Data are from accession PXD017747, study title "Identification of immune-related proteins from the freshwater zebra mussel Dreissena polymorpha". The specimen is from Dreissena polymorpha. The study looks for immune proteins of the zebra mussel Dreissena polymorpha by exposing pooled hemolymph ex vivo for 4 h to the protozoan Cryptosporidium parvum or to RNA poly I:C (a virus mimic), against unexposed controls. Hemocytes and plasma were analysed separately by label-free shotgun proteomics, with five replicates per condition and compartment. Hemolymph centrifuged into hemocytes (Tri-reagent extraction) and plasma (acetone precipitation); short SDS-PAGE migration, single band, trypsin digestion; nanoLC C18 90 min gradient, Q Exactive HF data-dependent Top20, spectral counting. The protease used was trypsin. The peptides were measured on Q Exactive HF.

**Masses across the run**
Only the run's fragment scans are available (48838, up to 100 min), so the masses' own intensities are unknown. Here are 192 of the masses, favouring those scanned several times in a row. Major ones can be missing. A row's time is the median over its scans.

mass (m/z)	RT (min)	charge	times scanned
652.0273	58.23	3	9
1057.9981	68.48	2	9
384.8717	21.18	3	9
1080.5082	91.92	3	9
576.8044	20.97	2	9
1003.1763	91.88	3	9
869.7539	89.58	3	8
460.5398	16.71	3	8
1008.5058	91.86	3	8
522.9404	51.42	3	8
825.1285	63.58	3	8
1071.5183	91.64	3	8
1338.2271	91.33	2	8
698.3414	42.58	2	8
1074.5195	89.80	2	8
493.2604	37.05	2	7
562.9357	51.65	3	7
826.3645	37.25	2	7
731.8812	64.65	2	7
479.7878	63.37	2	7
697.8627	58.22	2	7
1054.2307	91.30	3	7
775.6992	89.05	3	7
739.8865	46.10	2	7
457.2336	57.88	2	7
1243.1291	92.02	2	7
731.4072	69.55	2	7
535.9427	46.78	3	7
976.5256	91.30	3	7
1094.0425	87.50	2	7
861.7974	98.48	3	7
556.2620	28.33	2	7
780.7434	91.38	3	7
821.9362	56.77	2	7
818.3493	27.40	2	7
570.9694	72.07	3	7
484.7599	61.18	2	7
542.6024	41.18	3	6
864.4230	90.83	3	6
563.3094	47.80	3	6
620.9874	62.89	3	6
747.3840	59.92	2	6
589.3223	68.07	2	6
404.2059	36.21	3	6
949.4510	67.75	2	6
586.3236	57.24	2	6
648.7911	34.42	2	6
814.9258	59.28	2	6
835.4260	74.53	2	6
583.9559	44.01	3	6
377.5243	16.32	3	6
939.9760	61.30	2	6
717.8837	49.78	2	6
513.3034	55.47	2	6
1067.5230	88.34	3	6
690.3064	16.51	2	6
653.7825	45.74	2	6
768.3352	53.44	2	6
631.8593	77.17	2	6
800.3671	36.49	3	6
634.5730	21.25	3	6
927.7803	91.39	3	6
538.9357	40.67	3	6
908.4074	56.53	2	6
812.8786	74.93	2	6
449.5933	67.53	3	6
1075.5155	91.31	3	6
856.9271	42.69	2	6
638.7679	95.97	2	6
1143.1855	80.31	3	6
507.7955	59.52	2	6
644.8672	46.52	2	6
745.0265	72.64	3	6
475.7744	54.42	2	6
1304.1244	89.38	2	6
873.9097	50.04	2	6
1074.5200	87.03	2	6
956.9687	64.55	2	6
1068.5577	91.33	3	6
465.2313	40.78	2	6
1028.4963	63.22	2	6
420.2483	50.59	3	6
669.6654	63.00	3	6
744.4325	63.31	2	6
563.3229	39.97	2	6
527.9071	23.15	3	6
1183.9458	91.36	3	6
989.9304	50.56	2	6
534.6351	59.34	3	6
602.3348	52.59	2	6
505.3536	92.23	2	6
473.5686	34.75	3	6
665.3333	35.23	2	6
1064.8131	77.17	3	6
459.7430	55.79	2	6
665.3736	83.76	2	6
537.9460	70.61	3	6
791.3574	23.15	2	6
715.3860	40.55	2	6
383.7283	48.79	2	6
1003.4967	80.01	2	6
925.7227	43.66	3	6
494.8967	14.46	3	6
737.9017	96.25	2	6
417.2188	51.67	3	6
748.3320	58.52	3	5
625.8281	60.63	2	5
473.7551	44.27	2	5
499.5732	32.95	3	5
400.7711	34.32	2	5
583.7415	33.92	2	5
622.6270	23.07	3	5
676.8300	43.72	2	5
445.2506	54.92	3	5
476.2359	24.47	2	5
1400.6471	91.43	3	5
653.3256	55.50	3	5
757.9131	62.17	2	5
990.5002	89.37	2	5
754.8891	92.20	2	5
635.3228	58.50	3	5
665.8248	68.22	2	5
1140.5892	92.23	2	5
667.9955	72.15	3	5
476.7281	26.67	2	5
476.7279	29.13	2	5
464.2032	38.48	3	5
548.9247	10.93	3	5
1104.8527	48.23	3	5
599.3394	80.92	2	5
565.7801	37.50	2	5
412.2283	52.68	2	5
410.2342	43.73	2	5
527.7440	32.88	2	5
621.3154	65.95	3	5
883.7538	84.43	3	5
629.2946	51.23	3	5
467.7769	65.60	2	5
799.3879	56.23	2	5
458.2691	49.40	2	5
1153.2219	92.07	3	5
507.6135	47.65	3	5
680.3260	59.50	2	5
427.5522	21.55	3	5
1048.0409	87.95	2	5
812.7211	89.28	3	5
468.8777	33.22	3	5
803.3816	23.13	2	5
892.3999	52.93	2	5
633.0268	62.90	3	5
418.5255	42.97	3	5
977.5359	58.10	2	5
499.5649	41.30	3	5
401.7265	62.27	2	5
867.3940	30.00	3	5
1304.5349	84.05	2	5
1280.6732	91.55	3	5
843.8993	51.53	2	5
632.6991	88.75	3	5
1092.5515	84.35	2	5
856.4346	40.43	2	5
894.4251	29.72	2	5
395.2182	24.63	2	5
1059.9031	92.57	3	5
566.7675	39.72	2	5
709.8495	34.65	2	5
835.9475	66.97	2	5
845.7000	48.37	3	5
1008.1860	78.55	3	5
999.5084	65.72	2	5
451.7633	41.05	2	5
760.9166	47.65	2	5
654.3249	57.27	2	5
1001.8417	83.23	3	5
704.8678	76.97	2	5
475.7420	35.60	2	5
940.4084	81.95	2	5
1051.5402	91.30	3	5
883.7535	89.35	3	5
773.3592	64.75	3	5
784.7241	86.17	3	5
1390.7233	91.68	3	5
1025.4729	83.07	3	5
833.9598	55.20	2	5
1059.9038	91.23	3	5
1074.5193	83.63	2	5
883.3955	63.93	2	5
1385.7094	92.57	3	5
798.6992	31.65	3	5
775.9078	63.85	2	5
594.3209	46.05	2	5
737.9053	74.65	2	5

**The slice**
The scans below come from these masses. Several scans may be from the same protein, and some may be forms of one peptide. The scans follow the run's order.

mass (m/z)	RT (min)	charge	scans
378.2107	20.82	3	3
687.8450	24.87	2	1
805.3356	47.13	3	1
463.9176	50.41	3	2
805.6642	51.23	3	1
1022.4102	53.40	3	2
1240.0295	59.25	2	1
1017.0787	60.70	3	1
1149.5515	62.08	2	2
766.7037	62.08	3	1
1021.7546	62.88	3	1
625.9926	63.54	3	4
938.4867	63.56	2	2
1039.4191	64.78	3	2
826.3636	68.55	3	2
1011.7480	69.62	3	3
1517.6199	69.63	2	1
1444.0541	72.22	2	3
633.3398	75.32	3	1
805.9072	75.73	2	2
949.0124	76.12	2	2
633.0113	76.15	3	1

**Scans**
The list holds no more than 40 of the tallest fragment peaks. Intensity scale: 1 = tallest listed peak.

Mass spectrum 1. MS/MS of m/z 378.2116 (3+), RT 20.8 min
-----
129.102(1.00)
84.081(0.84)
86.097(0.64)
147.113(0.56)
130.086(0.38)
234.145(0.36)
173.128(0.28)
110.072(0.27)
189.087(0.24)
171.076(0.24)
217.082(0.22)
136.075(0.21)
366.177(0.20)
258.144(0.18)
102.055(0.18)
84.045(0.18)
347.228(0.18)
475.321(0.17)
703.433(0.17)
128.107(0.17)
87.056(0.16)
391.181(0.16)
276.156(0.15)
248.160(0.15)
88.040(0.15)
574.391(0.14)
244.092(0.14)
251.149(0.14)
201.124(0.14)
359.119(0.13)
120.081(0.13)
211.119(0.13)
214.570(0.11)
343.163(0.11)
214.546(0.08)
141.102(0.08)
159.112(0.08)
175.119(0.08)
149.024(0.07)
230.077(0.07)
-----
Peptide call: VTDNEVKISK
Posterior probability: 0.99
Protein: C1q domain-containing protein (DPMN_163973, A0A9D4EUZ5)
Annotation:
84.045  immonium E-H2O
84.081  immonium K-NH3
86.097  immonium L/I
87.056  immonium N
88.040  immonium D
102.055  immonium E
129.102  y1-H2O
130.086  y1-NH3
147.113  y1
173.128  a2
201.124  b2
234.145  y2
343.163  int. NEV
347.228  y3
359.119  int. DNE
475.321  y4
574.391  y5
703.433  y6

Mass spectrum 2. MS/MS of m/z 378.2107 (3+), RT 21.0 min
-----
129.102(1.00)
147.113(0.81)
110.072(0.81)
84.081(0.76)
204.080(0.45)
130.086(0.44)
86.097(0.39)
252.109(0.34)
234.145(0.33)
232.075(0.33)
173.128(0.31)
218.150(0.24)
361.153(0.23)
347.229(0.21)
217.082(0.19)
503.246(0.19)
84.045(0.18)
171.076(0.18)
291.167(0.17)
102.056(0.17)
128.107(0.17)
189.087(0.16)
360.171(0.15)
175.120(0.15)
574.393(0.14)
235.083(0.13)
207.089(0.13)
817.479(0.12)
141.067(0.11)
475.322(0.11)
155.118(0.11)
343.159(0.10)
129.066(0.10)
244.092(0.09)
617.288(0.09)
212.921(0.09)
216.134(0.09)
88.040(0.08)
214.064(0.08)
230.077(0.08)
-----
The same precursor as scan 1 and at about the same time. Shared peaks include that scan's y1, y2, y3, y4 and y5.
Peptide call: VTDNEVKISK
Posterior probability: 0.99
Protein: C1q domain-containing protein (DPMN_163973, A0A9D4EUZ5)
Annotation:
84.045  immonium E-H2O
84.081  immonium K-NH3
86.097  immonium L/I
88.040  immonium D
102.056  immonium E
129.102  y1-H2O
130.086  y1-NH3
147.113  y1
173.128  a2
216.134  y2-H2O
234.145  y2
343.159  int. NEV
347.229  y3
475.322  y4
574.393  y5
817.479  y7

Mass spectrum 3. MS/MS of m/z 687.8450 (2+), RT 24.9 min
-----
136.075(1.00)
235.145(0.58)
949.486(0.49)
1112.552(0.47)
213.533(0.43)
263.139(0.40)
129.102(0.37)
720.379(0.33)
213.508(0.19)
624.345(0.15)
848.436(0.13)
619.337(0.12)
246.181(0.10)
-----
Peptide call: VYYTQTMQGRK
Posterior probability: 0.99
Protein: C1q domain-containing protein (DPMN_163973, A0A9D4EUZ5)
Annotation:
129.102  y1-H2O
136.075  immonium Y
235.145  a2
263.139  b2
619.337  y5
720.379  y6
848.436  y7
949.486  y8
1112.552  y9

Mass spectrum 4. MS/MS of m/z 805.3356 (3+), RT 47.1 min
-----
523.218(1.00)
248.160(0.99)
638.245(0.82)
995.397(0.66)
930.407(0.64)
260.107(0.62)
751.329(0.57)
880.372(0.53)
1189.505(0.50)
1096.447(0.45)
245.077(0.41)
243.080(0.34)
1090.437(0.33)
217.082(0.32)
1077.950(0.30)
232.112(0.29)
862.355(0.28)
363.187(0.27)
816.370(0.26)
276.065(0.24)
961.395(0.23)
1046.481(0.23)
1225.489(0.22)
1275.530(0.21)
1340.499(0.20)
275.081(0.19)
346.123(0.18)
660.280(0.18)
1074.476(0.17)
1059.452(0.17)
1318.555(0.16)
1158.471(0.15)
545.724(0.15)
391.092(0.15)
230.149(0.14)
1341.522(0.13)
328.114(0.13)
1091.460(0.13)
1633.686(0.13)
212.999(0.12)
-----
Peptide call: VC(+57.02)NGVRDC(+57.02)LDETDELDC(+57.02)DTK
Posterior probability: 0.99
Protein: C1q domain-containing protein (DPMN_163973, A0A9D4EUZ5)
Annotation:
217.082  int. TD
230.149  y2-H2O
232.112  a2
245.077  int. DE
248.160  y2
260.107  b2
275.081  int. C(+57.02)N
276.065  int. DC(+57.02)
328.114  int. DET-H2O
346.123  int. DET
363.187  y3
391.092  int. DC(+57.02)D
523.218  y4
638.245  y5
751.329  y6
862.355  y7-H2O
880.372  y7
961.395  b8
995.397  y8
1046.481  a9
1074.476  b9
1077.950  y18^2+
1096.447  y9
1189.505  b10
1225.489  y10
1318.555  b11

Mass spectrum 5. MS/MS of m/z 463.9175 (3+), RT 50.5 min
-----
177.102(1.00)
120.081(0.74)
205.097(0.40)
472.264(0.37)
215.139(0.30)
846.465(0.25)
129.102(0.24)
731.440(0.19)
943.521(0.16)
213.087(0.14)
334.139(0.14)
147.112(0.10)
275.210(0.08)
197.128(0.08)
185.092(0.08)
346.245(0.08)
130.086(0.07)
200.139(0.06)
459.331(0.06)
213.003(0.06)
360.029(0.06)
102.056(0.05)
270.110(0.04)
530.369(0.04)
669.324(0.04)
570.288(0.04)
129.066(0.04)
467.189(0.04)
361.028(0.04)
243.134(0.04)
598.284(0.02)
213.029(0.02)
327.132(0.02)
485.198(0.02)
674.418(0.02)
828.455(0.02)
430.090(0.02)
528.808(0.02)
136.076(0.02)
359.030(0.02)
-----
Peptide call: GFEIPDGGSALAKK
Posterior probability: 0.99
Protein: C1q domain-containing protein (DPMN_163973, A0A9D4EUZ5)
Annotation:
102.056  immonium E
120.081  immonium F
129.102  y1-H2O
130.086  y1-NH3
147.112  y1
177.102  a2
185.092  int. PD-CO
200.139  int. AK
205.097  b2
213.087  int. PD
215.139  int. EI-CO
243.134  int. EI
270.110  int. PDG
275.210  y2
327.132  int. PDGG
334.139  b3
346.245  y3
459.331  y4
472.264  y10^2+
485.198  int. PDGGSA
528.808  y11^2+
530.369  y5
674.418  y7
731.440  y8
828.455  y9-H2O
846.465  y9
943.521  y10

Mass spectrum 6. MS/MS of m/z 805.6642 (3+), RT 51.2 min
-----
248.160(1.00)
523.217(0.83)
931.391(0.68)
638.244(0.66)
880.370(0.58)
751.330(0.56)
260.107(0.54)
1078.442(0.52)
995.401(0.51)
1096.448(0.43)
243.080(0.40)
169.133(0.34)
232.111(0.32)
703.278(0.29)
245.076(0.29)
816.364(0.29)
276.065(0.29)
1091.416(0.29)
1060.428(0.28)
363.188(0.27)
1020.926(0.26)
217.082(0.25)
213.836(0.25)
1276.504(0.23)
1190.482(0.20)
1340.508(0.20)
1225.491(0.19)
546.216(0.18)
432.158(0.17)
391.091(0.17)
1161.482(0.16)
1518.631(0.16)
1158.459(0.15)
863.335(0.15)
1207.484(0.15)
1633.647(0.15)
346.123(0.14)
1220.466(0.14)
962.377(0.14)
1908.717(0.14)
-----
Compared with scan 4, the neutral mass is about 0.99 Da heavier. The peaks in common include scan 4's y3, y4, y5, y6, y7, y8, y9 and y10. Shifted by that mass, divided by the ion's charge: scan 4's b8 to 962.377, b10 to 1190.482, y18^2+ to 1078.442.
Peptide call: VC(+57.02)N(+0.98)GVRDC(+57.02)LDETDELDC(+57.02)DTK
Posterior probability: 0.99
Protein: C1q domain-containing protein (DPMN_163973, A0A9D4EUZ5)
Annotation:
217.082  int. TD
232.111  a2
245.076  int. DE
248.160  y2
260.107  b2
276.065  int. C(+57.02)N(+0.98)
346.123  int. DET
363.188  y3
391.091  int. DC(+57.02)D
432.158  b4
523.217  y4
638.244  y5
751.330  y6
863.335  y7-NH3
880.370  y7
962.377  b8
995.401  y8
1020.926  y17^2+
1078.442  y18^2+
1096.448  y9
1158.459  y19^2+
1190.482  b10
1207.484  y10-H2O
1225.491  y10
1340.508  y11

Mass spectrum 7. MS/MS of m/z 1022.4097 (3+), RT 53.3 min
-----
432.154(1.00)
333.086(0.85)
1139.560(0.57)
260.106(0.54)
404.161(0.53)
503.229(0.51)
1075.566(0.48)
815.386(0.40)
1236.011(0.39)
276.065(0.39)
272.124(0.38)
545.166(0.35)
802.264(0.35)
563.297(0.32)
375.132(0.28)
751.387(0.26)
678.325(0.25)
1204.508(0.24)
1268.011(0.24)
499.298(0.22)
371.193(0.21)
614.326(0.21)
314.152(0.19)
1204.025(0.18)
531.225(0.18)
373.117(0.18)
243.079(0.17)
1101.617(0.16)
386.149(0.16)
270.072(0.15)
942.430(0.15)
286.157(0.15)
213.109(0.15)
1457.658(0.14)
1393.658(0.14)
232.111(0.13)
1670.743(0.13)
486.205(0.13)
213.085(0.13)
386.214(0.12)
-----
Peptide call: VC(+57.02)DGVPDC(+57.02)GDAADEM(+15.99)GC(+57.02)TPNIHDLM(+15.99)QR
Posterior probability: 0.90
Protein: C1q domain-containing protein (DPMN_163973, A0A9D4EUZ5)
Annotation:
232.111  a2
260.106  b2
272.124  int. DGV
333.086  int. C(+57.02)DG
373.117  int. PDC(+57.02)
375.132  b3
386.214  y3-CH4SO
404.161  a4
432.154  b4
499.298  y4-CH4SO
503.229  a5
531.225  b5
545.166  int. PDC(+57.02)GD
563.297  y4
614.326  y5-CH4SO
678.325  y5
751.387  y6-CH4SO
815.386  y6
1075.566  y9-CH4SO
1139.560  y9
1236.011  y22-CH4SO^2+
1268.011  y22^2+
1393.658  y12-CH4SO
1457.658  y12

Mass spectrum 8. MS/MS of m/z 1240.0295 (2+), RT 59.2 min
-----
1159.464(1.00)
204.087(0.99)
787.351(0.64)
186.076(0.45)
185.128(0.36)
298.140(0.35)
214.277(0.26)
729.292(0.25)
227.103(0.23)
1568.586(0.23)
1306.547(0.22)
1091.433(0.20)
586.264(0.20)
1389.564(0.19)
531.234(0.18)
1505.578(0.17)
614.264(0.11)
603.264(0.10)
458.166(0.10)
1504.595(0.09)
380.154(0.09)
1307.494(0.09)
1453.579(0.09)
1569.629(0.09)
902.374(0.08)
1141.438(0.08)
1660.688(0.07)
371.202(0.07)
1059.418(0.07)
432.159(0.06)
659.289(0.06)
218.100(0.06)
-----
Peptide call: ALLPEAC(+57.02)GVDM(+15.99)FPC(+57.02)DGAQC(+57.02)HSK
Posterior probability: 0.99
Protein: C1q domain-containing protein (DPMN_163973, A0A9D4EUZ5)
Annotation:
185.128  b2
227.103  int. PE
298.140  int. PEA
371.202  y3
458.166  int. PEAC(+57.02)
531.234  y4
614.264  int. PEAC(+57.02)GV
659.289  y5
787.351  y7
902.374  y8
1091.433  y19^2+
1141.438  y10-H2O
1159.464  y10
1306.547  y11
1389.564  y12-CH4SO
1453.579  y12
1504.595  y13-CH4SO
1568.586  y13
1660.688  y15-CH4SO

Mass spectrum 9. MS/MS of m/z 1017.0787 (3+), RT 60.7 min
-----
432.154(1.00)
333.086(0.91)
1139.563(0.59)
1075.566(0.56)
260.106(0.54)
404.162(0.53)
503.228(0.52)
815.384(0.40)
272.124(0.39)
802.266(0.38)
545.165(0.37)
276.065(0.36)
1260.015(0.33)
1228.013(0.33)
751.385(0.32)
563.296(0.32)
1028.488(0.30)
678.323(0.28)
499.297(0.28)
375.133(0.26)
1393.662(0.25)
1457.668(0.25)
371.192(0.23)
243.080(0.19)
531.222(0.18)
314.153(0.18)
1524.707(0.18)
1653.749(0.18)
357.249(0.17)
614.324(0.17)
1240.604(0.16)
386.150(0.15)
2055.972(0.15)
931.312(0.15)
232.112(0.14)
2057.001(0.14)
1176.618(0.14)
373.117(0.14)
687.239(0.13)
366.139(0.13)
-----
Compared with scan 7, the neutral mass is about 15.99 Da lighter. Recurring here: scan 7's b3, b4, b5, y4, y5, y6, y9 and y12. Moved by the same mass, divided by the ion's charge: that scan's y22^2+ to 1260.015.
Peptide call: VC(+57.02)DGVPDC(+57.02)GDAADEMGC(+57.02)TPNIHDLM(+15.99)QR
Posterior probability: 0.90
Protein: C1q domain-containing protein (DPMN_163973, A0A9D4EUZ5)
Annotation:
232.112  a2
260.106  b2
272.124  int. DGV
333.086  int. C(+57.02)DG
373.117  int. PDC(+57.02)
375.133  b3
404.162  a4
432.154  b4
499.297  y4-CH4SO
503.228  a5
531.222  b5
545.165  int. PDC(+57.02)GD
563.296  y4
614.324  y5-CH4SO
678.323  y5
751.385  y6-CH4SO
815.384  y6
1075.566  y9-CH4SO
1139.563  y9
1176.618  y10-CH4SO
1228.013  y22-CH4SO^2+
1240.604  y10
1260.015  y22^2+
1393.662  y12-CH4SO
1457.668  y12
1524.707  y13-CH4SO
1653.749  y14-CH4SO

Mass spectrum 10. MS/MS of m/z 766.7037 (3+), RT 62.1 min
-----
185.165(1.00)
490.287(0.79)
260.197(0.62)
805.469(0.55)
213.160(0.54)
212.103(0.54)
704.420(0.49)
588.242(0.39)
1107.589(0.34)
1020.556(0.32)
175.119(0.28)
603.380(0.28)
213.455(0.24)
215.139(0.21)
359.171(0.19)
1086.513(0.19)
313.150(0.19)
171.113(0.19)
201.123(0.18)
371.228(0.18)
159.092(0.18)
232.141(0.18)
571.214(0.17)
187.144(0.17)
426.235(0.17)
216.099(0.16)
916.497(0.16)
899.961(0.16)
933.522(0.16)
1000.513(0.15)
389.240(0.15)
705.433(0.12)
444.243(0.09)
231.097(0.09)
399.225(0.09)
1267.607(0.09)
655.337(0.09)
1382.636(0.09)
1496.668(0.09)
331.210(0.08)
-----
Peptide call: VLSGSPNFNDC(+57.02)SSQTTITELK
Posterior probability: 0.99
Protein: C1q domain-containing protein (DPMN_163973, A0A9D4EUZ5)
Annotation:
185.165  a2
187.144  int. TI-CO
201.123  int. LS
212.103  int. PN
213.160  b2
215.139  int. TI
216.099  int. SQ
231.097  int. TE
260.197  y2
359.171  int. PNF
371.228  y3-H2O
389.240  y3
426.235  b5-H2O
444.243  b5
490.287  y4
588.242  int. PNFND
603.380  y5
655.337  b7
704.420  y6
805.469  y7
916.497  y8-NH3
933.522  y8
1020.556  y9
1107.589  y10
1267.607  y11
1382.636  y12
1496.668  y13

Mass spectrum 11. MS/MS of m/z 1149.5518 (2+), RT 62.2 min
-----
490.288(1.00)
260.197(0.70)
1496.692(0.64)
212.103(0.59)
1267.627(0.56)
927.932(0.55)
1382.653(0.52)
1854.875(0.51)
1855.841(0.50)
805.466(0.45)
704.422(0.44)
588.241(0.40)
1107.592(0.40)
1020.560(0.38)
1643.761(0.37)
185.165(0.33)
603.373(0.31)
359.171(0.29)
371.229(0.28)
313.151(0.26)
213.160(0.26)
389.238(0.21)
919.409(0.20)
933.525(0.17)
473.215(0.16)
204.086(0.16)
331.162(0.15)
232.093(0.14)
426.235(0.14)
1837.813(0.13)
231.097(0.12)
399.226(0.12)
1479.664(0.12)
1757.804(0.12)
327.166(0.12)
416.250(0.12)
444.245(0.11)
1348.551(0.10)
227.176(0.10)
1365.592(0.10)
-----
The same neutral mass as scan 10, at another charge and at about the same time. The peaks in common include that scan's y6, y7, y8, y9, y10, y11, y12 and y13.
Peptide call: VLSGSPNFNDC(+57.02)SSQTTITELK
Posterior probability: 0.99
Protein: C1q domain-containing protein (DPMN_163973, A0A9D4EUZ5)
Annotation:
185.165  a2
212.103  int. PN
213.160  b2
231.097  int. TE
232.093  int. SGS
260.197  y2
313.151  int. QTT-H2O
331.162  int. QTT
359.171  int. PNF
371.229  y3-H2O
389.238  y3
416.250  a5
426.235  b5-H2O
444.245  b5
473.215  int. PNFN
490.288  y4
588.241  int. PNFND
603.373  y5
704.422  y6
805.466  y7
927.932  y16^2+
933.525  y8
1020.560  y9
1107.592  y10
1267.627  y11
1348.551  b13-NH3
1382.653  y12
1479.664  y13-NH3
1496.692  y13
1643.761  y14
1757.804  y15

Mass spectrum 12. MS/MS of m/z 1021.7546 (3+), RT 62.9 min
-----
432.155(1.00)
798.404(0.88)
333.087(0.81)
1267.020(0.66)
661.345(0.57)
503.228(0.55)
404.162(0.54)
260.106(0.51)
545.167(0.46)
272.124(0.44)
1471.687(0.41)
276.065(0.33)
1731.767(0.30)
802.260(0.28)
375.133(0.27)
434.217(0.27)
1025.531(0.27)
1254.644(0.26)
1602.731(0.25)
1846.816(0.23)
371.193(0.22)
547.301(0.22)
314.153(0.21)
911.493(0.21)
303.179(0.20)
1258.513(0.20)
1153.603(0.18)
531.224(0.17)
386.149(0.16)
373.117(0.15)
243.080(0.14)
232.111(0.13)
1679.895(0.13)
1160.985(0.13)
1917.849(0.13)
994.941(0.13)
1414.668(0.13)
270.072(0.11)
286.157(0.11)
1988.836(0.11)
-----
Peptide call: not identified

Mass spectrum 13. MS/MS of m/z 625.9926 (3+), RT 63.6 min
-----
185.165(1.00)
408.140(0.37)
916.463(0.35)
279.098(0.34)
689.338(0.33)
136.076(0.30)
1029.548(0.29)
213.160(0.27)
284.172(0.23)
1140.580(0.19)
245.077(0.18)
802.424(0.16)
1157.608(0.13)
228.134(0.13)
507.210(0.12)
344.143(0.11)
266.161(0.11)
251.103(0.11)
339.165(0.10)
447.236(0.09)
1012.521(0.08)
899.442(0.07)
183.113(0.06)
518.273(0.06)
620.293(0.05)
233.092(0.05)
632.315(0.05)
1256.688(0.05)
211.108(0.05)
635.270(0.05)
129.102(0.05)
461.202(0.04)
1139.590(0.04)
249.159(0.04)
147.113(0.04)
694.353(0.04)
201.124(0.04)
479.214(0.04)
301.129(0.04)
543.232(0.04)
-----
Peptide call: VIYDEVQLNLGNAYHK
Posterior probability: 0.99
Protein: C1q domain-containing protein (DPMN_163973, A0A9D4EUZ5)
Annotation:
129.102  y1-H2O
136.076  immonium Y
147.113  y1
185.165  a2
213.160  b2
228.134  int. VQ
245.077  int. DE
251.103  int. YD-CO
266.161  y2-H2O
279.098  int. YD
284.172  y2
301.129  int. YH
344.143  int. DEV
408.140  int. YDE
447.236  y3
507.210  int. YDEV
518.273  y4
620.293  b5
632.315  y5
689.338  y6
802.424  y7
899.442  y8-NH3
916.463  y8
1012.521  y9-NH3
1029.548  y9
1140.580  y10-NH3
1157.608  y10

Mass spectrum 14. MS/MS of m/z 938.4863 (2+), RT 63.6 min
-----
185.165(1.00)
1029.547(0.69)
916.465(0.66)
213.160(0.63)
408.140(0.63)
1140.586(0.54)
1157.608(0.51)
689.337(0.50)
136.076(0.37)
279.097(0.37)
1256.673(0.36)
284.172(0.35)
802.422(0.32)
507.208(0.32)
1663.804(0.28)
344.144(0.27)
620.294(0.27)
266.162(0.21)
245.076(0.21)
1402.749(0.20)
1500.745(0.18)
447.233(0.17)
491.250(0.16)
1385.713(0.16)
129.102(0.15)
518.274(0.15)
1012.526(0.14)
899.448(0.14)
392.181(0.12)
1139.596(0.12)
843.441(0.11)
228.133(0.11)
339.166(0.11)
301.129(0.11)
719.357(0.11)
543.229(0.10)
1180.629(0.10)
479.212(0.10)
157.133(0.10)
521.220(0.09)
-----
Same neutral mass as scan 13, in a different charge state and at about the same time. Shared peaks include scan 13's y2, y3, y4, y6, y7, y8, y9 and y10.
Peptide call: VIYDEVQLNLGNAYHK
Posterior probability: 0.99
Protein: C1q domain-containing protein (DPMN_163973, A0A9D4EUZ5)
Annotation:
129.102  y1-H2O
136.076  immonium Y
185.165  a2
213.160  b2
228.133  int. VQ
245.076  int. DE
266.162  y2-H2O
279.097  int. YD
284.172  y2
301.129  int. YH
344.144  int. DEV
392.181  int. IYD
408.140  int. YDE
447.233  y3
491.250  b4
507.208  int. YDEV
518.274  y4
620.294  b5
689.337  y6
719.357  b6
802.422  y7
916.465  y8
1012.526  y9-NH3
1029.547  y9
1140.586  y10-NH3
1157.608  y10
1256.673  y11
1385.713  y12
1500.745  y13
1663.804  y14

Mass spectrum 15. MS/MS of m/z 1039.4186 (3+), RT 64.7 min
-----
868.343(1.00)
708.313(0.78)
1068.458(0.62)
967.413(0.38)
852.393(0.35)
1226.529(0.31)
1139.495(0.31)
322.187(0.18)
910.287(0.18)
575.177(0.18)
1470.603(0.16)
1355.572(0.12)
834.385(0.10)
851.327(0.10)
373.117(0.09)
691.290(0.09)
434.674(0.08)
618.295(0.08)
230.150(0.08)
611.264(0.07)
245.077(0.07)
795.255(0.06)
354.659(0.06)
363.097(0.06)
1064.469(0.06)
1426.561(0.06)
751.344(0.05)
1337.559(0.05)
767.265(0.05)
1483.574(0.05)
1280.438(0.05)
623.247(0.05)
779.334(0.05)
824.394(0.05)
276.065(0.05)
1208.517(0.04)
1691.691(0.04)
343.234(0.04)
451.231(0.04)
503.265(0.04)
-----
Peptide call: TKLC(+57.02)DSFPDC(+57.02)SDGYDESATVC(+57.02)PC(+57.02)EFR
Posterior probability: 0.99
Protein: C1q domain-containing protein (DPMN_163973, A0A9D4EUZ5)
Annotation:
230.150  b2
245.077  int. DE
276.065  int. C(+57.02)D
322.187  y2
343.234  b3
354.659  y5^2+
363.097  int. C(+57.02)DS
373.117  int. PDC(+57.02)
434.674  y6^2+
451.231  y3
503.265  b4
575.177  int. PDC(+57.02)SD
611.264  y4
618.295  b5
691.290  y5-NH3
708.313  y5
824.394  a7
834.385  b7-H2O
851.327  y6-NH3
852.393  b7
868.343  y6
967.413  y7
1064.469  b9
1068.458  y8
1139.495  y9
1208.517  y10-H2O
1226.529  y10
1337.559  y11-H2O
1355.572  y11
1426.561  b12
1470.603  y12
1483.574  b13

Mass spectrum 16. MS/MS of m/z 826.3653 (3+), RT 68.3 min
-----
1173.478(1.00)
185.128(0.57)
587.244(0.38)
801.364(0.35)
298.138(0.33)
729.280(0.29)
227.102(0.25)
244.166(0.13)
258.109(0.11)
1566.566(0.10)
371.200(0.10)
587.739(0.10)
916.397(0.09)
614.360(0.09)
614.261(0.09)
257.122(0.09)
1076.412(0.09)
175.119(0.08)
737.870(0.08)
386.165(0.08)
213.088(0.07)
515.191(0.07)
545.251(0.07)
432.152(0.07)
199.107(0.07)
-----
Peptide call: ALLPEAC(+57.02)GVDMFPC(+57.02)DGAQC(+71.04)HSK
Posterior probability: 0.40
Protein: C1q domain-containing protein (DPMN_163973, A0A9D4EUZ5), if the peptide is right
Annotation:
185.128  b2
199.107  int. PE-CO
227.102  int. PE
257.122  int. GAQ
298.138  int. PEA
371.200  y3
432.152  int. C(+57.02)GVD
515.191  int. PEAC(+57.02)G
545.251  y4
587.244  y10^2+
614.261  int. PEAC(+57.02)GV
801.364  y7
916.397  y8
1076.412  y9
1173.478  y10

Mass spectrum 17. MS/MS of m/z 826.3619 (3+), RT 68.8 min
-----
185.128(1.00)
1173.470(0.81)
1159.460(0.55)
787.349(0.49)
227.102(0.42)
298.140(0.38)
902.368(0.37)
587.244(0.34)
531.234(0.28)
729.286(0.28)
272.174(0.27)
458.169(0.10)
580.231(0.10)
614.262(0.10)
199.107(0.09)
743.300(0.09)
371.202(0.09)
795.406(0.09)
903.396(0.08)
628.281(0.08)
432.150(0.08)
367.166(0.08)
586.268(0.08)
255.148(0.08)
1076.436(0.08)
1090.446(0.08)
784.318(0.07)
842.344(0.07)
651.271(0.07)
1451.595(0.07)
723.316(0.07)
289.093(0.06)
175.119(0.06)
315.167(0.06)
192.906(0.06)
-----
Peptide call: ALLPEAC(+57.02)GVDMFPC(+71.04)DGAQC(+57.02)HSK
Posterior probability: 0.40
Protein: C1q domain-containing protein (DPMN_163973, A0A9D4EUZ5), if the peptide is right
Annotation:
185.128  b2
199.107  int. PE-CO
227.102  int. PE
298.140  int. PEA
371.202  y3
458.169  int. PEAC(+57.02)
531.234  y4
587.244  y10^2+
614.262  int. PEAC(+57.02)GV
787.349  y7
902.368  y8
1076.436  y9
1090.446  y19^2+
1173.470  y10
1451.595  y12

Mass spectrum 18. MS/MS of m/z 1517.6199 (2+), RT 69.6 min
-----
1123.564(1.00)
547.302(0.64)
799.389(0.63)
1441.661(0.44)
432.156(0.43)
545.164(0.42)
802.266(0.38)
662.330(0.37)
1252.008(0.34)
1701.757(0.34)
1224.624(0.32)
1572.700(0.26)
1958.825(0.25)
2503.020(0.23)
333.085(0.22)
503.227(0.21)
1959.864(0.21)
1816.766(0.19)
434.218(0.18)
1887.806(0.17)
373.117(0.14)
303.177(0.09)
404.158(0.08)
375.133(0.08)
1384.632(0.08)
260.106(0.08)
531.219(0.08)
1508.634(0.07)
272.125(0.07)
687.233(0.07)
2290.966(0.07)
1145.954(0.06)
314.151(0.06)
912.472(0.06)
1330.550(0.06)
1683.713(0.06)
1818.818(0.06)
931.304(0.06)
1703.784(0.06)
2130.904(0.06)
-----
Peptide call: VC(+57.02)DGVPDC(+57.02)GDAADEMGC(+57.02)TPNIHDLMQR picked at isotope +1
Posterior probability: 0.99
Protein: C1q domain-containing protein (DPMN_163973, A0A9D4EUZ5)
Annotation:
260.106  b2
272.125  int. DGV
303.177  y2
333.085  int. C(+57.02)DG
373.117  int. PDC(+57.02)
375.133  b3
404.158  a4
432.156  b4
434.218  y3
503.227  a5
531.219  b5
545.164  int. PDC(+57.02)GD
547.302  y4
662.330  y5
799.389  y6
912.472  y7
1123.564  y9
1145.954  y20^2+
1224.624  y10
1252.008  y22^2+
1384.632  y11
1441.661  y12
1572.700  y13
1683.713  y14-H2O
1701.757  y14
1816.766  y15
1887.806  y16
1958.825  y17
2130.904  y19
2290.966  y20
2503.020  y22

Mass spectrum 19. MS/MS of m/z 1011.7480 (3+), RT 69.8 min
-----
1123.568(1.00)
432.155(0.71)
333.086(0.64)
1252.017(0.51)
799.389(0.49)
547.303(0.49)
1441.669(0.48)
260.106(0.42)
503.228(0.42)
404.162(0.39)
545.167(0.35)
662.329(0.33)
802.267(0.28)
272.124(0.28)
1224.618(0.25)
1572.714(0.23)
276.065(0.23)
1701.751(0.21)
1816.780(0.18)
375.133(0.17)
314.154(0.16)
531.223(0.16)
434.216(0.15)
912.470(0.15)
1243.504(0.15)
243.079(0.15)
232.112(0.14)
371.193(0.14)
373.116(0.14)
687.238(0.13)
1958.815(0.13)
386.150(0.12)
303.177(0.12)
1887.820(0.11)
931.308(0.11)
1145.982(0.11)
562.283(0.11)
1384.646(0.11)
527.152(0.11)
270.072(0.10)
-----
Against scan 9, the neutral mass is about 15.99 Da lighter. The peaks in common include scan 9's b2, b3, b4 and b5. Shifted by that mass: scan 9's y4 to 547.303, y5 to 662.329, y6 to 799.389, y9 to 1123.568, y10 to 1224.618.
Peptide call: VC(+57.02)DGVPDC(+57.02)GDAADEMGC(+57.02)TPNIHDLMQR
Posterior probability: 0.99
Protein: C1q domain-containing protein (DPMN_163973, A0A9D4EUZ5)
Annotation:
232.112  a2
260.106  b2
272.124  int. DGV
276.065  int. C(+57.02)D
303.177  y2
333.086  int. C(+57.02)DG
373.116  int. PDC(+57.02)
375.133  b3
404.162  a4
432.155  b4
434.216  y3
503.228  a5
531.223  b5
545.167  int. PDC(+57.02)GD
547.303  y4
562.283  y9^2+
662.329  y5
799.389  y6
912.470  y7
1123.568  y9
1224.618  y10
1243.504  y22-NH3^2+
1252.017  y22^2+
1384.646  y11
1441.669  y12
1572.714  y13
1701.751  y14
1816.780  y15
1887.820  y16

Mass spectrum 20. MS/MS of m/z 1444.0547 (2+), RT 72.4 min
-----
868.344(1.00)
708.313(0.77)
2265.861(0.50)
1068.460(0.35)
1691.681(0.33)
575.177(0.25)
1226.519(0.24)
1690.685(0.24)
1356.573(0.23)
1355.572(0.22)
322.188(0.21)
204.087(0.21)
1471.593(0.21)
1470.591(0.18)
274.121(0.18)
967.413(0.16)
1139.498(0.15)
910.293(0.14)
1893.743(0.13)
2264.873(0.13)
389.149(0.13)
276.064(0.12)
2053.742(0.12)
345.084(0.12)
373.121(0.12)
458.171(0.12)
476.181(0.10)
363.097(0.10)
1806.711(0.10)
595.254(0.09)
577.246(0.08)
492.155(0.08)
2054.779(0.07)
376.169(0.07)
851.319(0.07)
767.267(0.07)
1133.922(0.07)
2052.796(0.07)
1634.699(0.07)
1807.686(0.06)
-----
Compared with scan 15, the neutral mass is about 229.14 Da lighter. The peaks in common include that scan's y2, y5, y6, y7, y8, y9, y11 and y12. Moved by the same mass: scan 15's b4 to 274.121 (b2 here), b5 to 389.149 (b3 here).
Peptide call: LC(+57.02)DSFPDC(+57.02)SDGYDESATVC(+57.02)PC(+57.02)EFR
Posterior probability: 0.99
Protein: C1q domain-containing protein (DPMN_163973, A0A9D4EUZ5)
Annotation:
274.121  b2
276.064  int. C(+57.02)D
322.188  y2
345.084  int. C(+57.02)DS-H2O
363.097  int. C(+57.02)DS
389.149  b3
458.171  b4-H2O
476.181  b4
575.177  int. PDC(+57.02)SD
708.313  y5
851.319  y6-NH3
868.344  y6
967.413  y7
1068.460  y8
1139.498  y9
1355.572  y11
1356.573  y11 isotope
1470.591  y12
1471.593  y12 isotope
1690.685  y14
1691.681  y14 isotope
2264.873  y19

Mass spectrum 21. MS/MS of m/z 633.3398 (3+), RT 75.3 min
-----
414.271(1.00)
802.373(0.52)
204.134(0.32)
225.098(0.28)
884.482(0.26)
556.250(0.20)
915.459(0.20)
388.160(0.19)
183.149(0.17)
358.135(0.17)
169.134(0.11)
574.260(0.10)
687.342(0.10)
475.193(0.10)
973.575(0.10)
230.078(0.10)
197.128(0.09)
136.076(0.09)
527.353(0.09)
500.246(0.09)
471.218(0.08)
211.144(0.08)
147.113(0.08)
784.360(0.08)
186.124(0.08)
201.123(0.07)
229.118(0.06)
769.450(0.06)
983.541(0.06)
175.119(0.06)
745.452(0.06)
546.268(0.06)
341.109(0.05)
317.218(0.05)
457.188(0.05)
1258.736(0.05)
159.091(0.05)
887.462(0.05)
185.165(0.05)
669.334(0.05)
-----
Peptide call: SHYSVLDLVN(+0.98)NQIPIGK
Posterior probability: 0.90
Competing matches: SHYSVLDLVNN(+0.98)QIPIGK 0.05
Protein: C1q domain-containing protein (DPMN_163973, A0A9D4EUZ5)
Annotation, taking the likeliest candidate:
136.076  immonium Y
147.113  y1
183.149  int. IP-CO
186.124  y2-H2O
201.123  int. LD-CO
204.134  y2
211.144  int. IP
225.098  b2
229.118  int. LD
230.078  int. N(+0.98)N
317.218  y3
358.135  int. N(+0.98)NQ
388.160  b3
414.271  y4
457.188  b4-H2O
471.218  int. N(+0.98)NQI
475.193  b4
527.353  y5
546.268  a5
556.250  b5-H2O
574.260  b5
669.334  b6-H2O
687.342  b6
769.450  y7
784.360  b7-H2O
802.373  b7
884.482  y8
887.462  a8
915.459  b8
983.541  y9

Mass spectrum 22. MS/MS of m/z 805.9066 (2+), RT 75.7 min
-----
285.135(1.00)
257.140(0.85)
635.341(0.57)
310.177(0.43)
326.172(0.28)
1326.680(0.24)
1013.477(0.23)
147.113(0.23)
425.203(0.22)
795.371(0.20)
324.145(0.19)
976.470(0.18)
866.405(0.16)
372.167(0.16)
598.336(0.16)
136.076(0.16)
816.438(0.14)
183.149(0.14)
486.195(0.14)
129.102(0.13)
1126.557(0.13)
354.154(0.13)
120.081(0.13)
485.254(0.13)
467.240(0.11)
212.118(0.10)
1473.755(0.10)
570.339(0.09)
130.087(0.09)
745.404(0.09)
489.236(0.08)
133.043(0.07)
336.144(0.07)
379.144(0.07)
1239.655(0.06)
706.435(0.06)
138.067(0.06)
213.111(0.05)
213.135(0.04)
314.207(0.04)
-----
Peptide call: HFSLLFAC(+57.02)PIDYK
Posterior probability: 0.99
Protein: C1q domain-containing protein (DPMN_163973, A0A9D4EUZ5)
Annotation:
120.081  immonium F
129.102  y1-H2O
130.087  y1-NH3
133.043  immonium C(cam)
136.076  immonium Y
147.113  y1
257.140  a2
285.135  b2
310.177  y2
314.207  int. SLL
326.172  int. PID
354.154  b3-H2O
372.167  b3
379.144  int. FAC(+57.02)
425.203  y3
467.240  b4-H2O
485.254  b4
489.236  int. PIDY
570.339  a5
598.336  b5
635.341  y5
745.404  b6
795.371  y6
816.438  b7
866.405  y7
976.470  b8
1013.477  y8
1126.557  y9
1239.655  y10
1326.680  y11
1473.755  y12

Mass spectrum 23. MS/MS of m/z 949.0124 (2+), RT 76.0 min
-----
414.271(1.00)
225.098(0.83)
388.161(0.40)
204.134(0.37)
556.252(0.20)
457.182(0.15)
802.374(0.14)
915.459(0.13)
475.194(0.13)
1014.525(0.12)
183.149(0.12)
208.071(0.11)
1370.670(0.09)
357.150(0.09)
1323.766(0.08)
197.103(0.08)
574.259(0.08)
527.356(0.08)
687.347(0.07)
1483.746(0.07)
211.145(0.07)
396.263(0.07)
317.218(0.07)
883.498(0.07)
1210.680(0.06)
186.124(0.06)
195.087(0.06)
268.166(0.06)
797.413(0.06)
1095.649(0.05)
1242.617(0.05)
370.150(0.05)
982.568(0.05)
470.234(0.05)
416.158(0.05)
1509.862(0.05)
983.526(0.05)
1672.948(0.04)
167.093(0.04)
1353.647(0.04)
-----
Relative to scan 21, the neutral mass is about 0.99 Da lighter. The peaks in common include scan 21's b5, b6, b7, b8, y2, y3, y4 and y5. Moved by the same mass: scan 21's y8 to 883.498, y9 to 982.568.
Peptide call: SHYSVLDLVNNQIPIGK
Posterior probability: 0.99
Protein: C1q domain-containing protein (DPMN_163973, A0A9D4EUZ5)
Annotation:
183.149  int. IP-CO
186.124  y2-H2O
197.103  a2
204.134  y2
211.145  int. IP
225.098  b2
268.166  int. PIG
317.218  y3
357.150  int. NNQ
370.150  b3-H2O
388.161  b3
396.263  y4-H2O
414.271  y4
457.182  b4-H2O
470.234  int. NNQI
475.194  b4
527.356  y5
556.252  b5-H2O
574.259  b5
687.347  b6
802.374  b7
883.498  y8
915.459  b8
982.568  y9
1014.525  b9
1095.649  y10
1210.680  y11
1242.617  b11
1323.766  y12
1353.647  b12-NH3
1370.670  b12
1483.746  b13
1509.862  y14

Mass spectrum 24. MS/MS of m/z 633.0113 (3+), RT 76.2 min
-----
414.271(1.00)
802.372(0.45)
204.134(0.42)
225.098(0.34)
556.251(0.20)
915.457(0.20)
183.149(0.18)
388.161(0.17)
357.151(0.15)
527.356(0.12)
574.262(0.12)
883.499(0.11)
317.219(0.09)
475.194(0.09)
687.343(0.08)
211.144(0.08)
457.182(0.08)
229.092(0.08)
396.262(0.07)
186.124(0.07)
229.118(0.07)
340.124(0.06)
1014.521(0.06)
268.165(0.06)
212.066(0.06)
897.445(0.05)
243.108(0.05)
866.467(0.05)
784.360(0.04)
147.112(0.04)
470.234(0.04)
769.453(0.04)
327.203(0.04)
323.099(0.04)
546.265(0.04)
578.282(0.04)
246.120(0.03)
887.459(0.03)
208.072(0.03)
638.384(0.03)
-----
The same neutral mass as scan 23, in a different charge state and at about the same time. Recurring here: that scan's b7, b8, b9, y2, y3, y4, y5 and y8.
Peptide call: SHYSVLDLVNNQIPIGK
Posterior probability: 0.99
Protein: C1q domain-containing protein (DPMN_163973, A0A9D4EUZ5)
Annotation:
147.112  y1
183.149  int. IP-CO
186.124  y2-H2O
204.134  y2
211.144  int. IP
225.098  b2
229.092  b4-H2O^2+
229.118  int. LD
243.108  int. NQ
268.165  int. PIG
317.219  y3
327.203  int. LVN
357.151  int. NNQ
388.161  b3
396.262  y4-H2O
414.271  y4
457.182  b4-H2O
470.234  int. NNQI
475.194  b4
527.356  y5
546.265  a5
556.251  b5-H2O
574.262  b5
638.384  y6-NH3
687.343  b6
769.453  y7
784.360  b7-H2O
802.372  b7
866.467  y8-NH3
883.499  y8
887.459  a8
897.445  b8-H2O
915.457  b8
1014.521  b9

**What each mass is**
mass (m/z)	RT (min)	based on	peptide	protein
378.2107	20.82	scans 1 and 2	VTDNEVKISK	C1q domain-containing protein (A0A9D4EUZ5)
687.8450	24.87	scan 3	VYYTQTMQGRK	C1q domain-containing protein (A0A9D4EUZ5)
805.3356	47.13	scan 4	VC(+57.02)NGVRDC(+57.02)LDETDELDC(+57.02)DTK	C1q domain-containing protein (A0A9D4EUZ5)
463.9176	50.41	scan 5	GFEIPDGGSALAKK	C1q domain-containing protein (A0A9D4EUZ5)
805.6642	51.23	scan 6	VC(+57.02)N(+0.98)GVRDC(+57.02)LDETDELDC(+57.02)DTK	C1q domain-containing protein (A0A9D4EUZ5)
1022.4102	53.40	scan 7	VC(+57.02)DGVPDC(+57.02)GDAADEM(+15.99)GC(+57.02)TPNIHDLM(+15.99)QR	C1q domain-containing protein (A0A9D4EUZ5)
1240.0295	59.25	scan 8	ALLPEAC(+57.02)GVDM(+15.99)FPC(+57.02)DGAQC(+57.02)HSK	C1q domain-containing protein (A0A9D4EUZ5)
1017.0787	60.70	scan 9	VC(+57.02)DGVPDC(+57.02)GDAADEMGC(+57.02)TPNIHDLM(+15.99)QR	C1q domain-containing protein (A0A9D4EUZ5)
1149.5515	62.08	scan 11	VLSGSPNFNDC(+57.02)SSQTTITELK	C1q domain-containing protein (A0A9D4EUZ5)
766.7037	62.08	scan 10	VLSGSPNFNDC(+57.02)SSQTTITELK	C1q domain-containing protein (A0A9D4EUZ5)
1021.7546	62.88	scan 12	not assigned	-
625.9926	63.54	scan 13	VIYDEVQLNLGNAYHK	C1q domain-containing protein (A0A9D4EUZ5)
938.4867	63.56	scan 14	VIYDEVQLNLGNAYHK	C1q domain-containing protein (A0A9D4EUZ5)
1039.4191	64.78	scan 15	TKLC(+57.02)DSFPDC(+57.02)SDGYDESATVC(+57.02)PC(+57.02)EFR	C1q domain-containing protein (A0A9D4EUZ5)
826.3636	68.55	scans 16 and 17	ALLPEAC(+57.02)GVDMFPC(+57.02)DGAQC(+71.04)HSK (only a guess)	C1q domain-containing protein (A0A9D4EUZ5), if the peptide is right
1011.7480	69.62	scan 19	VC(+57.02)DGVPDC(+57.02)GDAADEMGC(+57.02)TPNIHDLMQR	C1q domain-containing protein (A0A9D4EUZ5)
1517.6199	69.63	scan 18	VC(+57.02)DGVPDC(+57.02)GDAADEMGC(+57.02)TPNIHDLMQR picked at isotope +1	C1q domain-containing protein (A0A9D4EUZ5)
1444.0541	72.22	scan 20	LC(+57.02)DSFPDC(+57.02)SDGYDESATVC(+57.02)PC(+57.02)EFR	C1q domain-containing protein (A0A9D4EUZ5)
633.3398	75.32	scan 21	SHYSVLDLVN(+0.98)NQIPIGK (site uncertain)	C1q domain-containing protein (A0A9D4EUZ5)
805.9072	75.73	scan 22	HFSLLFAC(+57.02)PIDYK	C1q domain-containing protein (A0A9D4EUZ5)
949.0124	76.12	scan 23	SHYSVLDLVNNQIPIGK	C1q domain-containing protein (A0A9D4EUZ5)
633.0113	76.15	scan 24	SHYSVLDLVNNQIPIGK	C1q domain-containing protein (A0A9D4EUZ5)

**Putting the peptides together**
- Scans 1, 2, 3, 4, 5, 6, 7, 8, 9, 10, 11, 13, 14, 15, 18, 19, 20, 21, 22, 23 and 24: 12 peptides of C1q domain-containing protein (DPMN_163973, A0A9D4EUZ5). These scans cover residues 33-46, 85-95, 127-139, 152-219, 231-257, 265-274, 298-313 and 337-374 of its 408 residues. Scans 16 and 17 may belong here too.